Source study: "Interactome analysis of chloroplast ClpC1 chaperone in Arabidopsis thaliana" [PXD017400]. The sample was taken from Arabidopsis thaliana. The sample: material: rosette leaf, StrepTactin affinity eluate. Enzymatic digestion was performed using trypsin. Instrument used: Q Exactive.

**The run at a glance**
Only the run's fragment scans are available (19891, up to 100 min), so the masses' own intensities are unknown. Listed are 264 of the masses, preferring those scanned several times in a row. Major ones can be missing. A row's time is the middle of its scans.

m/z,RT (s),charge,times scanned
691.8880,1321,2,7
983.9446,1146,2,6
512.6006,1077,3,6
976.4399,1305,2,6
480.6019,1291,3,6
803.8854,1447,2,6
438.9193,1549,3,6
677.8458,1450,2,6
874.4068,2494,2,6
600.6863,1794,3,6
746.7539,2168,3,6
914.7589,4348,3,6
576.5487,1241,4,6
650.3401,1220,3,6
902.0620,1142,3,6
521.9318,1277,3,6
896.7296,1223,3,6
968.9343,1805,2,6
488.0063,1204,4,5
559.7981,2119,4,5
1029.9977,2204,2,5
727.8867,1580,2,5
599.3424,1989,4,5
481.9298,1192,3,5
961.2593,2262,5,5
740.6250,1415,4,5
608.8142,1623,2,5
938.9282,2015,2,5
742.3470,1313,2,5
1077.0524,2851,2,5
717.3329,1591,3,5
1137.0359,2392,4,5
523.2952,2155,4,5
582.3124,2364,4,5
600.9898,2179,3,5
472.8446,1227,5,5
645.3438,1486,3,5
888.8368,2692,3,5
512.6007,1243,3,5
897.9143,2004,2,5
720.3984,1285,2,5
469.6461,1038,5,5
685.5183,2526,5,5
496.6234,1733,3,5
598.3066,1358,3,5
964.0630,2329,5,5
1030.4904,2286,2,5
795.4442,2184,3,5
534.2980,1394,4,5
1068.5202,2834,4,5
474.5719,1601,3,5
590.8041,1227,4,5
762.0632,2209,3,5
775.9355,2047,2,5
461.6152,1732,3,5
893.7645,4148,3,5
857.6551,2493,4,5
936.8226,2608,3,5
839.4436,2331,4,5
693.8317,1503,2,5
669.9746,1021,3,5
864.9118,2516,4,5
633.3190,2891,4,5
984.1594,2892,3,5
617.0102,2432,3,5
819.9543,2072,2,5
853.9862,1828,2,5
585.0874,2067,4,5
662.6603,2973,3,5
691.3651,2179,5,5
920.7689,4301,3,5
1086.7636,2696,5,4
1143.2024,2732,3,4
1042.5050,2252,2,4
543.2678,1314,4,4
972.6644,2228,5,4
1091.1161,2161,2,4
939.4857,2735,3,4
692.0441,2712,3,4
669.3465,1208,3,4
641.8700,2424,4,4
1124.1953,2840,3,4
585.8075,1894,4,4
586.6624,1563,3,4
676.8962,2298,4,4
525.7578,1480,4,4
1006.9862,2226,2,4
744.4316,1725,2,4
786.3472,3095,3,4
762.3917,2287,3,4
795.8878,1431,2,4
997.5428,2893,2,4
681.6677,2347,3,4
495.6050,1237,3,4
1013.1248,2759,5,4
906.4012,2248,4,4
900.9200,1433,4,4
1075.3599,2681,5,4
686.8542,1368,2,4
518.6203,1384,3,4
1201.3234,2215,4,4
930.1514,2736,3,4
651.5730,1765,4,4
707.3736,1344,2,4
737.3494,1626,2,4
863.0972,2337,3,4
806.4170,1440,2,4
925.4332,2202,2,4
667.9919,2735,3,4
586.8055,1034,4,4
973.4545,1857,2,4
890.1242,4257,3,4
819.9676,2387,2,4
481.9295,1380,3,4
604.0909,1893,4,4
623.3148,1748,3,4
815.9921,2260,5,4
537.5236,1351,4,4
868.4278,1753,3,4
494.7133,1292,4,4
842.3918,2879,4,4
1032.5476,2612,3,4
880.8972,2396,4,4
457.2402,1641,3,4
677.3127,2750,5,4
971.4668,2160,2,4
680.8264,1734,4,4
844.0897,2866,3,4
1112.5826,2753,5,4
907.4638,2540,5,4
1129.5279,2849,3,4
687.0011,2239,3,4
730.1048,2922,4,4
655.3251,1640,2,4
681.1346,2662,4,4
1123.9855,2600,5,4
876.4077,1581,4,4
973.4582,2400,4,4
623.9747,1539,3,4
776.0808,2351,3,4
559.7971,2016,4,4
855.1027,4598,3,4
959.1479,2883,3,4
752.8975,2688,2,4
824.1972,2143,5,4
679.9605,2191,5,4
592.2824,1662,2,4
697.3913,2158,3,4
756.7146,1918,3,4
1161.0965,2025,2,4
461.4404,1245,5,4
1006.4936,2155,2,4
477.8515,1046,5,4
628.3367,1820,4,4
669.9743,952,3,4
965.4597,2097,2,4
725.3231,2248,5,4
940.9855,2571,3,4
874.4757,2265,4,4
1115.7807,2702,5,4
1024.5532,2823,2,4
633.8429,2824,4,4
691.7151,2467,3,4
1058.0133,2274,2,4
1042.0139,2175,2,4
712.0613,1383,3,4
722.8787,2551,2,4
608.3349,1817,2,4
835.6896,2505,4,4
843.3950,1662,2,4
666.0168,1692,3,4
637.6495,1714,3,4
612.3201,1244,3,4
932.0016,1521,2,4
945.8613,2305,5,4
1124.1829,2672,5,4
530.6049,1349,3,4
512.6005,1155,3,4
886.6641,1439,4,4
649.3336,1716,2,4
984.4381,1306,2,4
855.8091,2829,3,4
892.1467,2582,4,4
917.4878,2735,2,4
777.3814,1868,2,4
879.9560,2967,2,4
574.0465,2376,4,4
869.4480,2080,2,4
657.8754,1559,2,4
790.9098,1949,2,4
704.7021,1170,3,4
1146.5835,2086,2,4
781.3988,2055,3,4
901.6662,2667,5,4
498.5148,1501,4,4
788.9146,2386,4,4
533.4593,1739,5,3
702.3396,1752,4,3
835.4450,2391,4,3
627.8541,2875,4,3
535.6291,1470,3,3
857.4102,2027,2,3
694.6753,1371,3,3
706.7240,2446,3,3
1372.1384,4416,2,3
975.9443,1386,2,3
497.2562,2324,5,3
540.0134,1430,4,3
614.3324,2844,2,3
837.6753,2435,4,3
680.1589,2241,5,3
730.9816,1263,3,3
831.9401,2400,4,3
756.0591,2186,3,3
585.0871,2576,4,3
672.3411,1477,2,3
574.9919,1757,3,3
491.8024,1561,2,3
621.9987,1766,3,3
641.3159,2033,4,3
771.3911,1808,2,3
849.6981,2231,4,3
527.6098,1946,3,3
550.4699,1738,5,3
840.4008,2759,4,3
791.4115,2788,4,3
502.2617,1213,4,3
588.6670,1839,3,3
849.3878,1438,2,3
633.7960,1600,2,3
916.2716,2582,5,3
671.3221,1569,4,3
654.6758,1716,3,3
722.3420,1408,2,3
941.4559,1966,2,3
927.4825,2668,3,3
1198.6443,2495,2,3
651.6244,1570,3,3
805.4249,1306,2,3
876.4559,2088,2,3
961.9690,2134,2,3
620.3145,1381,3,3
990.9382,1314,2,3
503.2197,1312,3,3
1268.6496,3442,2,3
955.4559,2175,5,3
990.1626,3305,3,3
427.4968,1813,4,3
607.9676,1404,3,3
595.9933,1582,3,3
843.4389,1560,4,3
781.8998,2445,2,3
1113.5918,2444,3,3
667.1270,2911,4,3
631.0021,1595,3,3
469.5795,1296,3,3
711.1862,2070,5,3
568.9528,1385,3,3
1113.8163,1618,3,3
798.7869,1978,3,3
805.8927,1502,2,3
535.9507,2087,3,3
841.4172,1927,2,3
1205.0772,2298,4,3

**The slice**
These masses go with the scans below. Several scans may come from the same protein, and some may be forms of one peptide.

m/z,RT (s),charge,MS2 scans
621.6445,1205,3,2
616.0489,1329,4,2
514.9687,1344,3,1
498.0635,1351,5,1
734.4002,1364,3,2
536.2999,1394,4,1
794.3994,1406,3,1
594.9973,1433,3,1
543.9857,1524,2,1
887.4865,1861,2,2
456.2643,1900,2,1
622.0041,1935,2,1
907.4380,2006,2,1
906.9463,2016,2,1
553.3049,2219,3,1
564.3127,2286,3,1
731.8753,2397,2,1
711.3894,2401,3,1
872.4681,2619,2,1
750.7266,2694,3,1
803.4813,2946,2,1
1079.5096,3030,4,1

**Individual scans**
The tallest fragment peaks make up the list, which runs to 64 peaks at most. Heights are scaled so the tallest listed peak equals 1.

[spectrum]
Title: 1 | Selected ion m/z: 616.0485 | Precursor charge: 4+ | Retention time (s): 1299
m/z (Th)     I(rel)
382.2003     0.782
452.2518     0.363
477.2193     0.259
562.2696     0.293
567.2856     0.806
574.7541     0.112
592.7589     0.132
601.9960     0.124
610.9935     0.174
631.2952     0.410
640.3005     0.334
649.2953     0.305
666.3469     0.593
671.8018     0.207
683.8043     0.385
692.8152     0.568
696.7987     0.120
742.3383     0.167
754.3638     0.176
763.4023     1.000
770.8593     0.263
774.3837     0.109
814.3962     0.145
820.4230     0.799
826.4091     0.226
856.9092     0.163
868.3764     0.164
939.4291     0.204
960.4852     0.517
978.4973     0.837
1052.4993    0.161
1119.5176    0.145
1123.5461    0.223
Assigned peaks:
y4 452.25
y5 567.29
y6 666.35
y7 763.40
y7^2+ 382.20
y8 820.42
y10 978.50
b9^2+ 477.22
b10 1052.50
b11 1123.55
b11^2+ 562.27
b12^2+ 649.30
b13^2+ 692.82
b14^2+ 742.34
b15^2+ 770.86
y10-18 960.49
y16-18^2+ 814.40
b12-18^2+ 640.30
b13-18^2+ 683.80
b19-17^2+ 939.43
First choice: LADSDGKEHVAC[Propionamide]SVGTGPVDAAYK
Reliability: highly likely, 90%
Protein: 2-isopropylmalate synthase 2, chloroplastic (IPMS2, Q9C550)

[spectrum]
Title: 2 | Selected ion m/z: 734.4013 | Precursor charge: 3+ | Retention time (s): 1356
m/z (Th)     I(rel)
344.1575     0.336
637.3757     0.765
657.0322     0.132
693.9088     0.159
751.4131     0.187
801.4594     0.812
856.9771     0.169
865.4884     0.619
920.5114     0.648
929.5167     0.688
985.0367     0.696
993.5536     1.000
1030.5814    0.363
Assigned peaks:
y11^2+ 637.38
y12^2+ 693.91
y14^2+ 801.46
y15^2+ 865.49
y16^2+ 929.52
y17^2+ 993.55
b3 344.16
y15-17^2+ 856.98
y16-18^2+ 920.51
y17-17^2+ 985.04
First choice: SQQQQSQIPRPIQNPNIPK
Reliability: highly likely, 90%
Protein: Pentatricopeptide repeat-containing protein At3g49240, mitochondrial (EMB1796, Q9M3A8)

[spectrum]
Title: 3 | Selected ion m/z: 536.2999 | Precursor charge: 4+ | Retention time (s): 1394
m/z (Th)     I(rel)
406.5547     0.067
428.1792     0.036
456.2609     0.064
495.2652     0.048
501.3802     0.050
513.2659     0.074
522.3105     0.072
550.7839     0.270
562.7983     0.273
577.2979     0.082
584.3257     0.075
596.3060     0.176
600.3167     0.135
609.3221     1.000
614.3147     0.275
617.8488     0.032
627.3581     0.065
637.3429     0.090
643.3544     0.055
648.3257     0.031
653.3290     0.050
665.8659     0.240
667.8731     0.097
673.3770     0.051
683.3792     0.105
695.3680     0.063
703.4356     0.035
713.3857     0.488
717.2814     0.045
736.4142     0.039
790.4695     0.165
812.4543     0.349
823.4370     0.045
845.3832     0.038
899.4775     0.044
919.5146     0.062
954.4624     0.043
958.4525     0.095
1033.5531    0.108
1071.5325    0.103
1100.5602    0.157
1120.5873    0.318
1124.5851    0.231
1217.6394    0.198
Assigned peaks:
y4 501.38
y6 703.44
y7 790.47
y8 919.51
y9 1033.55
y10 1120.59
y11 1217.64
y11^2+ 609.32
y11^3+ 406.55
y12^2+ 665.87
b5 513.27
b6 614.31
b7 713.39
b8 812.45
y11-18^2+ 600.32
b6-18 596.31
b7-18 695.37
int. PSNE 428.18
First choice: KAEPSTVVLPSNESSDKLLK
Reliability: almost certain, 99%
Protein: Threonine--tRNA ligase, chloroplastic/mitochondrial 2 (EMB2761, F4IFC5)

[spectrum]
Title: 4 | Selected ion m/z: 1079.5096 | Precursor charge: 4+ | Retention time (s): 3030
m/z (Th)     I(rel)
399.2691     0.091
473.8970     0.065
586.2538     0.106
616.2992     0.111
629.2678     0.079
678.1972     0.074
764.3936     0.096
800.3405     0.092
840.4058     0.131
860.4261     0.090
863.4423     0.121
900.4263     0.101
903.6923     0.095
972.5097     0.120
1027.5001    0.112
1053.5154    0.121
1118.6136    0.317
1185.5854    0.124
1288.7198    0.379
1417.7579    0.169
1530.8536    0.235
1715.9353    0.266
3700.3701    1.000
Assigned peaks: none made
First choice: no reliable match

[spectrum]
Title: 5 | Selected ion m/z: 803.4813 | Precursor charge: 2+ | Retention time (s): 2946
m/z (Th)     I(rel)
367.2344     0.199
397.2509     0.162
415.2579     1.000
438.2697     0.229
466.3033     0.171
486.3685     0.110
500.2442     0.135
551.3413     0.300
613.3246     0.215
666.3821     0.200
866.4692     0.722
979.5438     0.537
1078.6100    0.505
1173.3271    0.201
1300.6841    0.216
Assigned peaks:
y4 415.26
b4 367.23
b5 466.30
b11 1078.61
y4-18 397.25
int. PGVIA 438.27
First choice: VLPGVIALDEAIPVTV
Reliability: highly likely, 90%
Protein: Phosphoglycerate kinase 1, chloroplastic (PGK1, Q9LD57)

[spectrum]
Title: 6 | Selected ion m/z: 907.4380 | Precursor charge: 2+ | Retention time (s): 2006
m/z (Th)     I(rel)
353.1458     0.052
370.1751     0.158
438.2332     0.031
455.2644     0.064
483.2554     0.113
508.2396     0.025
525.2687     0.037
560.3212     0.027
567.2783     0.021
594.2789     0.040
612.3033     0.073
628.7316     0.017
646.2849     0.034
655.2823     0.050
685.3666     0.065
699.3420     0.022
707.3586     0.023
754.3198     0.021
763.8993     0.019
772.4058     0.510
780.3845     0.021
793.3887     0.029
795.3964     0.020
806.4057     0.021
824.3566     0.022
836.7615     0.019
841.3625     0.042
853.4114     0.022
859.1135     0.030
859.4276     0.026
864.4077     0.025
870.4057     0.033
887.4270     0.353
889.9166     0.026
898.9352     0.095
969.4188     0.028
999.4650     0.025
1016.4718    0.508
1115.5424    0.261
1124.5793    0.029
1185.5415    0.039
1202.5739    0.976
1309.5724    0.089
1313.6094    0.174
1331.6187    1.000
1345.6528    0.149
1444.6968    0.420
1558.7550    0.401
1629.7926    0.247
Assigned peaks:
y5 685.37
y6 772.41
y7 887.43
y8 1016.47
y9 1115.54
y10 1202.57
y11 1331.62
y12 1444.70
y13 1558.76
y14 1629.79
b4 370.18
b5 483.26
b6 612.30
b7 699.34
y7-17 870.41
y8-17 999.47
y10-17 1185.54
y11-18 1313.61
y14-18^2+ 806.41
b4-17 353.15
b6-18 594.28
b8-18 780.38
a5 455.26
parent-17^2+ 898.94
int. PANLE 525.27
First choice: SPANLESVEN[Deamidated]SSFYLR
Reliability: almost certain, 99%
Protein: Protein EXECUTER 1, chloroplastic (EX1, Q93YW0)

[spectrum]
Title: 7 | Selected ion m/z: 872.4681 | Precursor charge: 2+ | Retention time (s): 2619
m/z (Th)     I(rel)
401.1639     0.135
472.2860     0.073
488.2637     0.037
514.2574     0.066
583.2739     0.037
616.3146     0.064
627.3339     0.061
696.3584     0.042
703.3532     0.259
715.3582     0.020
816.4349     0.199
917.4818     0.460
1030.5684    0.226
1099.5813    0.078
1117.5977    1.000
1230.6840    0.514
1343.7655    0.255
Assigned peaks:
y4 488.26
y5 616.31
y6 703.35
y7 816.43
y8 917.48
y9 1030.57
y10 1117.60
y11 1230.68
y12 1343.77
b4 401.16
b5 514.26
b6 627.33
y10-18 1099.58
b7-18 696.36
First choice: DVGELLSLTLSQAQNR
Reliability: almost certain, 99%
Protein: Protein EXECUTER 1, chloroplastic (EX1, Q93YW0)

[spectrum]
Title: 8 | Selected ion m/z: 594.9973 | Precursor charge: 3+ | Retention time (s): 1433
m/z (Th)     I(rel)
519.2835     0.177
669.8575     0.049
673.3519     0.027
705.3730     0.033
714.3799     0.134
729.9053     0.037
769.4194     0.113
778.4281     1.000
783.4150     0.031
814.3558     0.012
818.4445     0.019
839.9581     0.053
Assigned peaks:
y7 818.44
y11^2+ 673.35
y12^2+ 729.91
y13^2+ 778.43
b13^2+ 783.42
y13-18^2+ 769.42
First choice: NLPLLREEVSREEAK
Reliability: highly likely, 90%
Protein: Threonine--tRNA ligase, chloroplastic/mitochondrial 2 (EMB2761, F4IFC5)

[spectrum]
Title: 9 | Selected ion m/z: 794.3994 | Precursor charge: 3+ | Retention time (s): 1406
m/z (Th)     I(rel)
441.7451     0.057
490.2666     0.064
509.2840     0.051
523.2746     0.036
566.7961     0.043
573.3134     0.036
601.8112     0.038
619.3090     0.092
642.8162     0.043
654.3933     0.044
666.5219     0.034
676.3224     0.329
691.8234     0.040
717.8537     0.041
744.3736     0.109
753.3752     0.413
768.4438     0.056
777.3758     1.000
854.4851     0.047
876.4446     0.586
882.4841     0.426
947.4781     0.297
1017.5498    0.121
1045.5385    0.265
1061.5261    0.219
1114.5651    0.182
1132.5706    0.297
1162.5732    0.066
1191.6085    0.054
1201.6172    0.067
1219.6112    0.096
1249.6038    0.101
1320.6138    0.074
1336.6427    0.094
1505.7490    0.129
Assigned peaks:
y4 490.27
y5 619.31
y6 676.32
y7 777.38
y8 876.44
y9 947.48
y10 1061.53
y11 1162.57
y12 1249.60
y13 1336.64
b6 654.39
b7 768.44
b8 882.48
b8^2+ 441.75
b9 1045.54
b9^2+ 523.27
b10 1132.57
b10^2+ 566.80
b11 1219.61
b13^2+ 717.85
b14 1505.75
b14^2+ 753.38
b10-18 1114.57
b11-18 1201.62
b14-18^2+ 744.37
a8 854.49
a9 1017.55
a11 1191.61
First choice: VLIRGDNNYSSTNAVTGESVER
Reliability: almost certain, 99%
Protein: 2-isopropylmalate synthase 2, chloroplastic (IPMS2, Q9C550)

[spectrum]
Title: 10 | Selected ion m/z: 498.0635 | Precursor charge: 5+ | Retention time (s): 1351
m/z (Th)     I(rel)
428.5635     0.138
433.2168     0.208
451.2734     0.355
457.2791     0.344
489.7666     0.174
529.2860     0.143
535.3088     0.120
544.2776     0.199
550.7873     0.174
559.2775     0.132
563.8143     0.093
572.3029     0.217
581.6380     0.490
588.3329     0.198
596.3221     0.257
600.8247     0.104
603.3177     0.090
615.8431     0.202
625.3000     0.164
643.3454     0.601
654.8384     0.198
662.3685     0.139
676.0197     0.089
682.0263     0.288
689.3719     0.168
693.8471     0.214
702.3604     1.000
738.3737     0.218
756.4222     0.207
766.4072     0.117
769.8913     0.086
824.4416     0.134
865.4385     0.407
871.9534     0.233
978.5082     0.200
Assigned peaks:
y3 451.27
y4 588.33
y5 702.36
y6 865.44
y6^2+ 433.22
y7 978.51
y7^2+ 489.77
y9^2+ 596.32
y12^2+ 766.41
y14^2+ 871.95
y14^3+ 581.64
y16^3+ 643.35
b5 559.28
y11-17^2+ 693.85
First choice: SLDKN[Deamidated]GKPNKPDVNLYNHYLR
Reliability: highly likely, 90%
Protein: Pentatricopeptide repeat-containing protein At1g26460, mitochondrial (At1g26460, Q9FZD1)

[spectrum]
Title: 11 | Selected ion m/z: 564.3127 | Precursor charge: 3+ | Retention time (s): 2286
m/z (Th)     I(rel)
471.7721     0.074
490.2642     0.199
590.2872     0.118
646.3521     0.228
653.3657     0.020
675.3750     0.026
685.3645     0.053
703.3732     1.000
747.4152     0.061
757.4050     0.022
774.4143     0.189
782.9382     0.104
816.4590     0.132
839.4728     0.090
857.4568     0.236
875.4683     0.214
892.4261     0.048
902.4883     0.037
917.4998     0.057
Assigned peaks:
y4 490.26
y6 646.35
y8 816.46
y9 917.50
b5 590.29
b6 703.37
b7 774.41
b8 875.47
b6-18 685.36
b8-18 857.46
First choice: KFQDALATLGGVLDSR
Reliability: highly likely, 90%
Protein: Pentatricopeptide repeat-containing protein At3g53700, chloroplastic (MEE40, Q9LFF1)

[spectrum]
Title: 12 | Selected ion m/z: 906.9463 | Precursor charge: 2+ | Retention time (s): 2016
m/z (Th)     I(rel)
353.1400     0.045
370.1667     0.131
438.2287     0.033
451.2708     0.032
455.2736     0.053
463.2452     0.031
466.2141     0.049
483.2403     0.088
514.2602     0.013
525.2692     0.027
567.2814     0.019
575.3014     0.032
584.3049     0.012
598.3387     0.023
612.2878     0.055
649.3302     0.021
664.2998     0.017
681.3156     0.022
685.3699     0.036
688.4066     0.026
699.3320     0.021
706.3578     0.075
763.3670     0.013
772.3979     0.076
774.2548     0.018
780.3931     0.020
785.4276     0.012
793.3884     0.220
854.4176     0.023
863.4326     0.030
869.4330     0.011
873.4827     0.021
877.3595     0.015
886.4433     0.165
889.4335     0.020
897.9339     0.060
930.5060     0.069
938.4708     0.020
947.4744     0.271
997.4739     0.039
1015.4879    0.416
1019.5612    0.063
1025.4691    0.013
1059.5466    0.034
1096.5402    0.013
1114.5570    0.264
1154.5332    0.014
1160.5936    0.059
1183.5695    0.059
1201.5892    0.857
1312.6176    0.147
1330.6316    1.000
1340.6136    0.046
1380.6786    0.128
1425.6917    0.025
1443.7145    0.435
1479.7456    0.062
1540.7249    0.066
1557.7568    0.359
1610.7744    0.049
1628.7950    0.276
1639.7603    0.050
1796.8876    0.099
Relative to scan 6, this peptide measures about 0.98 Da lighter. The peaks in common include scan 6's b7, y5 and y6. Shifted by that mass: scan 6's y7 to 886.44, y8 to 1015.49, y9 to 1114.56, y10 to 1201.59, y11 to 1330.63.
Assigned peaks:
y3 451.27
y4 598.34
y5 685.37
y6 772.40
y7 886.44
y8 1015.49
y9 1114.56
y10 1201.59
y11 1330.63
y12 1443.71
y13 1557.76
y14 1628.80
y15^2+ 863.43
b7 699.33
y8-18 997.47
y9-18 1096.54
y10-18 1183.57
y11-18 1312.62
y13-17 1540.72
y14-18 1610.77
y15-18^2+ 854.42
b7-18 681.32
b8-18 780.39
parent-18^2+ 897.93
int. PANLE 525.27
First choice: SPANLESVENSSFYLR
Reliability: almost certain, 99%
Protein: Protein EXECUTER 1, chloroplastic (EX1, Q93YW0)

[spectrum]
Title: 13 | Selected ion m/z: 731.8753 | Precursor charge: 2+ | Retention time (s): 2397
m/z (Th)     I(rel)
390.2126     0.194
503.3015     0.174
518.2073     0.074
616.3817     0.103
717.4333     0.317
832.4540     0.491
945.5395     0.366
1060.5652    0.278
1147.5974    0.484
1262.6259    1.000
Assigned peaks:
y3 390.21
y4 503.30
y5 616.38
y6 717.43
y7 832.45
y8 945.54
y9 1060.57
y10 1147.60
y11 1262.63
b5 518.21
First choice: SLDSDLDTLLSQR
Reliability: almost certain, 99%
Protein: Conserved oligomeric Golgi complex subunit 4 (COG4, Q8L838)

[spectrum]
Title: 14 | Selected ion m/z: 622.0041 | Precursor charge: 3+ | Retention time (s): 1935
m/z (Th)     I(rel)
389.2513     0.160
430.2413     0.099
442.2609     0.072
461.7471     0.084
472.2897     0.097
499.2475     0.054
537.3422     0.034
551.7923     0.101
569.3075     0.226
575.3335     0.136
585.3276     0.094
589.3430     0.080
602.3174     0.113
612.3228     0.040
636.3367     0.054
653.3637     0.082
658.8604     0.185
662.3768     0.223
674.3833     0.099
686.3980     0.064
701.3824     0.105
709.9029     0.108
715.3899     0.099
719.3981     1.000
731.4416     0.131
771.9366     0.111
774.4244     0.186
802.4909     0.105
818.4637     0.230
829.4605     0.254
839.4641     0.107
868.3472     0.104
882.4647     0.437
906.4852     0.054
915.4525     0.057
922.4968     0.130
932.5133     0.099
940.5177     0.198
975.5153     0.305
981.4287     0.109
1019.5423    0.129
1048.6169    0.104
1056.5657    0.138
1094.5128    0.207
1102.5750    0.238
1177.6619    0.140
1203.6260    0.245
Assigned peaks:
y5 674.38
y6 802.49
y8 1048.62
y9 1177.66
y9^2+ 589.34
y10^2+ 653.36
y11^2+ 709.90
y12^2+ 774.42
y14^2+ 882.46
y11-17^2+ 701.38
First choice: VSEELQEFVKEELRK via the M+1 peak
Reliability: almost certain, 99%
Protein: Pentatricopeptide repeat-containing protein At3g49240, mitochondrial (EMB1796, Q9M3A8)

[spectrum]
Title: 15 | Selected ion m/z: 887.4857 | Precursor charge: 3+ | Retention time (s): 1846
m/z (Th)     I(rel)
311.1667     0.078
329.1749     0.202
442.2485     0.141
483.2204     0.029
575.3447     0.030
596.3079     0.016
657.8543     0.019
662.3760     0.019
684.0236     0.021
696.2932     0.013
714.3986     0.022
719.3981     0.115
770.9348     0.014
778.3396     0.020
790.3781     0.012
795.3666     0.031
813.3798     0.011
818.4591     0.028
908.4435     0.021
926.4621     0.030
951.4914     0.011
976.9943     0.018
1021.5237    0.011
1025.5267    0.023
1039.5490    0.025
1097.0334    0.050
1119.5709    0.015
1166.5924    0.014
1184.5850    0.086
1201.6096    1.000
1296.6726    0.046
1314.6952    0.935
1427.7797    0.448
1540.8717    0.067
Assigned peaks:
y6 818.46
b10 1201.61
b11 1314.70
b11^2+ 657.85
b12 1427.78
b12^2+ 714.40
b13 1540.87
b13^2+ 770.93
b10-17 1184.59
b11-18 1296.67
First choice: IESLLEKC[Carbamidomethyl]DILLLGGGMIFTFYK
Reliability: about even, 60%
Protein: Phosphoglycerate kinase 1, chloroplastic (PGK1, Q9LD57) (or a close relative), if the peptide is right

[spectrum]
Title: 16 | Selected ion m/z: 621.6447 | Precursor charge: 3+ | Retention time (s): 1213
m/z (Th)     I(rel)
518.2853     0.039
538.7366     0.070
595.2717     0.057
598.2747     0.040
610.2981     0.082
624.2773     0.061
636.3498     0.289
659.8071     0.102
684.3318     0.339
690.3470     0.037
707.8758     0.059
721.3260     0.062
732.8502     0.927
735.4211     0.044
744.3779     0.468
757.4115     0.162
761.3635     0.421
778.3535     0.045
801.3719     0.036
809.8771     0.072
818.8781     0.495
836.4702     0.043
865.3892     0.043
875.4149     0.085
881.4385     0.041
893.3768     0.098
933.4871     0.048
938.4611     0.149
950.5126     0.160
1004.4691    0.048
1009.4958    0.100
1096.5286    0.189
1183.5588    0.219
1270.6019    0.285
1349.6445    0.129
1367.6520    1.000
Assigned peaks:
y4 518.29
y6 744.38
y7 881.44
y8 938.46
y9 1009.50
y10 1096.53
y11 1183.56
y12 1270.60
y13 1367.65
y13^2+ 684.33
y14^2+ 732.85
y15^2+ 761.36
y16^2+ 818.88
y17^2+ 875.41
y13-18 1349.64
y16-18^2+ 809.88
int. PEEIE 598.27
First choice: IIDGPPSSSAGHPEEIEK
Reliability: almost certain, 99%
Protein: Pyrophosphate--fructose 6-phosphate 1-phosphotransferase subunit beta 2 (PFP-BETA2, F4JGR5)

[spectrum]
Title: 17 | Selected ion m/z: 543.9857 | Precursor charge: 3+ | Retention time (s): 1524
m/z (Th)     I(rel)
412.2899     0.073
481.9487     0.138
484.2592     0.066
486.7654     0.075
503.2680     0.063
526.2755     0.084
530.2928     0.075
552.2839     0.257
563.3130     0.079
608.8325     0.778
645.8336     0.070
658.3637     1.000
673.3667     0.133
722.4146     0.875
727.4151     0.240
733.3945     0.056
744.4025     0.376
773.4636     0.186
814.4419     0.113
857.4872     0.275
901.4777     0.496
Assigned peaks:
y6 773.46
y12^2+ 658.36
y13^2+ 722.41
y13^3+ 481.95
b8 744.40
b9 857.49
First choice: VSKESVGGIVIC[Carbamidomethyl]LIR
Reliability: highly likely, 90%
Protein: Nucleic acid-binding, OB-fold-like protein (At1g52950, Q9C926)

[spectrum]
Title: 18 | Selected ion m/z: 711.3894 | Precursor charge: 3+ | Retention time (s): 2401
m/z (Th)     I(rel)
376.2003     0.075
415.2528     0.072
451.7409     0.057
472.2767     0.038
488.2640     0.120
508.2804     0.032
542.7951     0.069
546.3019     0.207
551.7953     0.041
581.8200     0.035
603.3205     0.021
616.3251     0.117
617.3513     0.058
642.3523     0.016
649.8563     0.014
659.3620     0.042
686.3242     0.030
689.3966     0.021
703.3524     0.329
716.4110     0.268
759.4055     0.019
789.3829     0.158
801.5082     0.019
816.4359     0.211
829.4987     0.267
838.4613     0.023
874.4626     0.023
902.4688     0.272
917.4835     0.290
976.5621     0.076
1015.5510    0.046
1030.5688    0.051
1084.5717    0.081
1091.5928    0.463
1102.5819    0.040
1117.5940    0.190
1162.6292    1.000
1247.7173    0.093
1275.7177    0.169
Relative to scan 7, this peptide measures about 388.22 Da heavier. Shared peaks include scan 7's y4, y5, y6, y7, y8, y9 and y10. Moved by the same mass: scan 7's b4 to 789.38 (b7 here), b5 to 902.47 (b8 here), b6 to 1015.55 (b9 here).
Assigned peaks:
y4 488.26
y5 616.33
y6 703.35
y7 816.44
y8 917.48
y9 1030.57
y10 1117.59
b5 603.32
b7 789.38
b8 902.47
b8^2+ 451.74
b9 1015.55
b9^2+ 508.28
b10 1102.58
b10^2+ 551.80
y6-17 686.32
b10-18 1084.57
b10-18^2+ 542.80
b12-18^2+ 649.86
First choice: M[Oxidation]LKDVGELLSLTLSQAQNR
Reliability: almost certain, 99%
Protein: Protein EXECUTER 1, chloroplastic (EX1, Q93YW0)

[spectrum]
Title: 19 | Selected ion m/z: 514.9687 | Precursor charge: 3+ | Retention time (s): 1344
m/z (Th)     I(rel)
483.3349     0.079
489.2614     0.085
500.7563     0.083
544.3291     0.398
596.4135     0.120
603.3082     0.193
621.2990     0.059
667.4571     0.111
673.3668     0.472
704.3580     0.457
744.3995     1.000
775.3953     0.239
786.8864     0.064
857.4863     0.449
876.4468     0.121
Assigned peaks:
y5 489.26
y6 603.31
y7 704.36
y8 775.40
y9 876.45
b6 596.41
b7 667.46
y11-18^2+ 500.76
First choice: LKVAIAATATNDAVGK
Reliability: highly likely, 90%
Protein: Protein EXECUTER 1, chloroplastic (EX1, Q93YW0)

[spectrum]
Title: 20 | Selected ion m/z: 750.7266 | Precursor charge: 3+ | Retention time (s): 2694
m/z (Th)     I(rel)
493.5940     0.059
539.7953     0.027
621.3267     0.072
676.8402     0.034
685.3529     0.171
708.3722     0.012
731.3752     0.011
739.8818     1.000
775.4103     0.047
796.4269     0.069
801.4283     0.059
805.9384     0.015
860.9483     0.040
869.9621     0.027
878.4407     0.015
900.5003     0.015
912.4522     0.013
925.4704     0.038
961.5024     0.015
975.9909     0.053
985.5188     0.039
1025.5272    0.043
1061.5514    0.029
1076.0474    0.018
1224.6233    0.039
Assigned peaks:
y6 775.41
y7 912.45
y11^2+ 739.88
y12^2+ 796.43
y13^2+ 860.95
y14^2+ 925.47
y15^2+ 975.99
y16^2+ 1025.53
b8 900.50
y11-17^2+ 731.38
First choice: SLVTEELKQYFHPEFLNR
Reliability: more likely than not, 75%

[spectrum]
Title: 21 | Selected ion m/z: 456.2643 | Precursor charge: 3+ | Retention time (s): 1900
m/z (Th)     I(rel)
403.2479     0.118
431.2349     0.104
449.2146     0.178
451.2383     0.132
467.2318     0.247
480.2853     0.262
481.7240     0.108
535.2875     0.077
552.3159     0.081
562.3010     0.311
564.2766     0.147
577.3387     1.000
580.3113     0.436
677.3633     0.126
Assigned peaks:
y4 480.29
y5 577.34
b4 467.23
b5 580.31
b6 677.36
b4-18 449.21
b5-18 562.30
a5 552.32
int. PSVF 431.23
First choice: IDHTLPLPSVFK
Reliability: highly likely, 90%
Protein: Pyrophosphate--fructose 6-phosphate 1-phosphotransferase subunit beta 2 (PFP-BETA2, F4JGR5)

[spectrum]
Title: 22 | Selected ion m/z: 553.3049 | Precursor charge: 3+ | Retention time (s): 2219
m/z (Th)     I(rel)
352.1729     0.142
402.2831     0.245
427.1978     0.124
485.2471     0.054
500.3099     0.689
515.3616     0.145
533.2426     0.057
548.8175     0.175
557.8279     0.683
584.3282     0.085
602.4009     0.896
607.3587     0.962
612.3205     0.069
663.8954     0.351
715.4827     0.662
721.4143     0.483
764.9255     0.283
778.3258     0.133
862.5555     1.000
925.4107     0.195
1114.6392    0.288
Assigned peaks:
y3 402.28
y4 515.36
y5 602.40
y6 715.48
y7 862.56
y8^2+ 500.31
y9 1114.64
y9^2+ 557.83
y10^2+ 607.36
y11^2+ 663.90
y12^2+ 721.41
y13^2+ 764.93
y9-18^2+ 548.82
b8-18 925.41
First choice: ESDLVDHFISLVKR
Reliability: almost certain, 99%
Protein: Serine/threonine-protein phosphatase 2A 65 kDa regulatory subunit A beta isoform (PP2AA2, Q38950)

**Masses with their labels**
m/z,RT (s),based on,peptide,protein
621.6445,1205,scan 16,IIDGPPSSSAGHPEEIEK,PFP-BETA2
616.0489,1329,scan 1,LADSDGKEHVAC[Propionamide]SVGTGPVDAAYK,IPMS2
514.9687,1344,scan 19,LKVAIAATATNDAVGK,EX1
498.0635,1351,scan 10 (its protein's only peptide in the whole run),SLDKN[Deamidated]GKPNKPDVNLYNHYLR,At1g26460 (rests on one peptide)
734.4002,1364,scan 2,SQQQQSQIPRPIQNPNIPK,EMB1796
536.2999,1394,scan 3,KAEPSTVVLPSNESSDKLLK,EMB2761
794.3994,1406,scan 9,VLIRGDNNYSSTNAVTGESVER,IPMS2
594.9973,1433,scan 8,NLPLLREEVSREEAK,EMB2761
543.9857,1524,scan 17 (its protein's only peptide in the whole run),VSKESVGGIVIC[Carbamidomethyl]LIR,"Nucleic acid-binding, OB-fold-like protein (Q9C926) (rests on one peptide)"
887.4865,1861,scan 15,IESLLEKC[Carbamidomethyl]DILLLGGGMIFTFYK (uncertain),"PGK1 (or a close relative), if the peptide is right"
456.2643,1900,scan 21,IDHTLPLPSVFK,PFP-BETA2
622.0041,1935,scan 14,VSEELQEFVKEELRK via the M+1 peak,EMB1796
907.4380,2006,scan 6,SPANLESVEN[Deamidated]SSFYLR,EX1
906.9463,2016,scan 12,SPANLESVENSSFYLR,EX1
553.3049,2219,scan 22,ESDLVDHFISLVKR,PP2AA2
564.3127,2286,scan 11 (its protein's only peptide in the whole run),KFQDALATLGGVLDSR,MEE40 (rests on one peptide)
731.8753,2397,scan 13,SLDSDLDTLLSQR,COG4
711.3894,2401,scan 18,M[Oxidation]LKDVGELLSLTLSQAQNR,EX1
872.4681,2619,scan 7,DVGELLSLTLSQAQNR,EX1
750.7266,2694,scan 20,SLVTEELKQYFHPEFLNR (uncertain),-
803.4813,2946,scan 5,VLPGVIALDEAIPVTV,PGK1
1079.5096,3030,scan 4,unassigned,-

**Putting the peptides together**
- Scans 1 and 9: 2 peptides of 2-isopropylmalate synthase 2, chloroplastic (IPMS2, Q9C550). These scans cover residues 507-530 and 562-583 of its 631 residues.
- Scans 2 and 14: 2 peptides of Pentatricopeptide repeat-containing protein At3g49240, mitochondrial (EMB1796, Q9M3A8). These scans cover residues 65-83 and 523-537 of its 629 residues.
- Scans 3 and 8: 2 peptides of Threonine--tRNA ligase, chloroplastic/mitochondrial 2 (EMB2761, F4IFC5). These scans cover residues 62-81 and 141-155 of its 650 residues.
- Scans 6, 7, 12, 18 and 19: 4 peptides of Protein EXECUTER 1, chloroplastic (EX1, Q93YW0). These scans cover residues 152-167, 434-449 and 501-519 of its 684 residues.
- Scans 16 and 21: 2 peptides of Pyrophosphate--fructose 6-phosphate 1-phosphotransferase subunit beta 2 (PFP-BETA2, F4JGR5). These scans cover residues 38-49 and 54-71 of its 569 residues.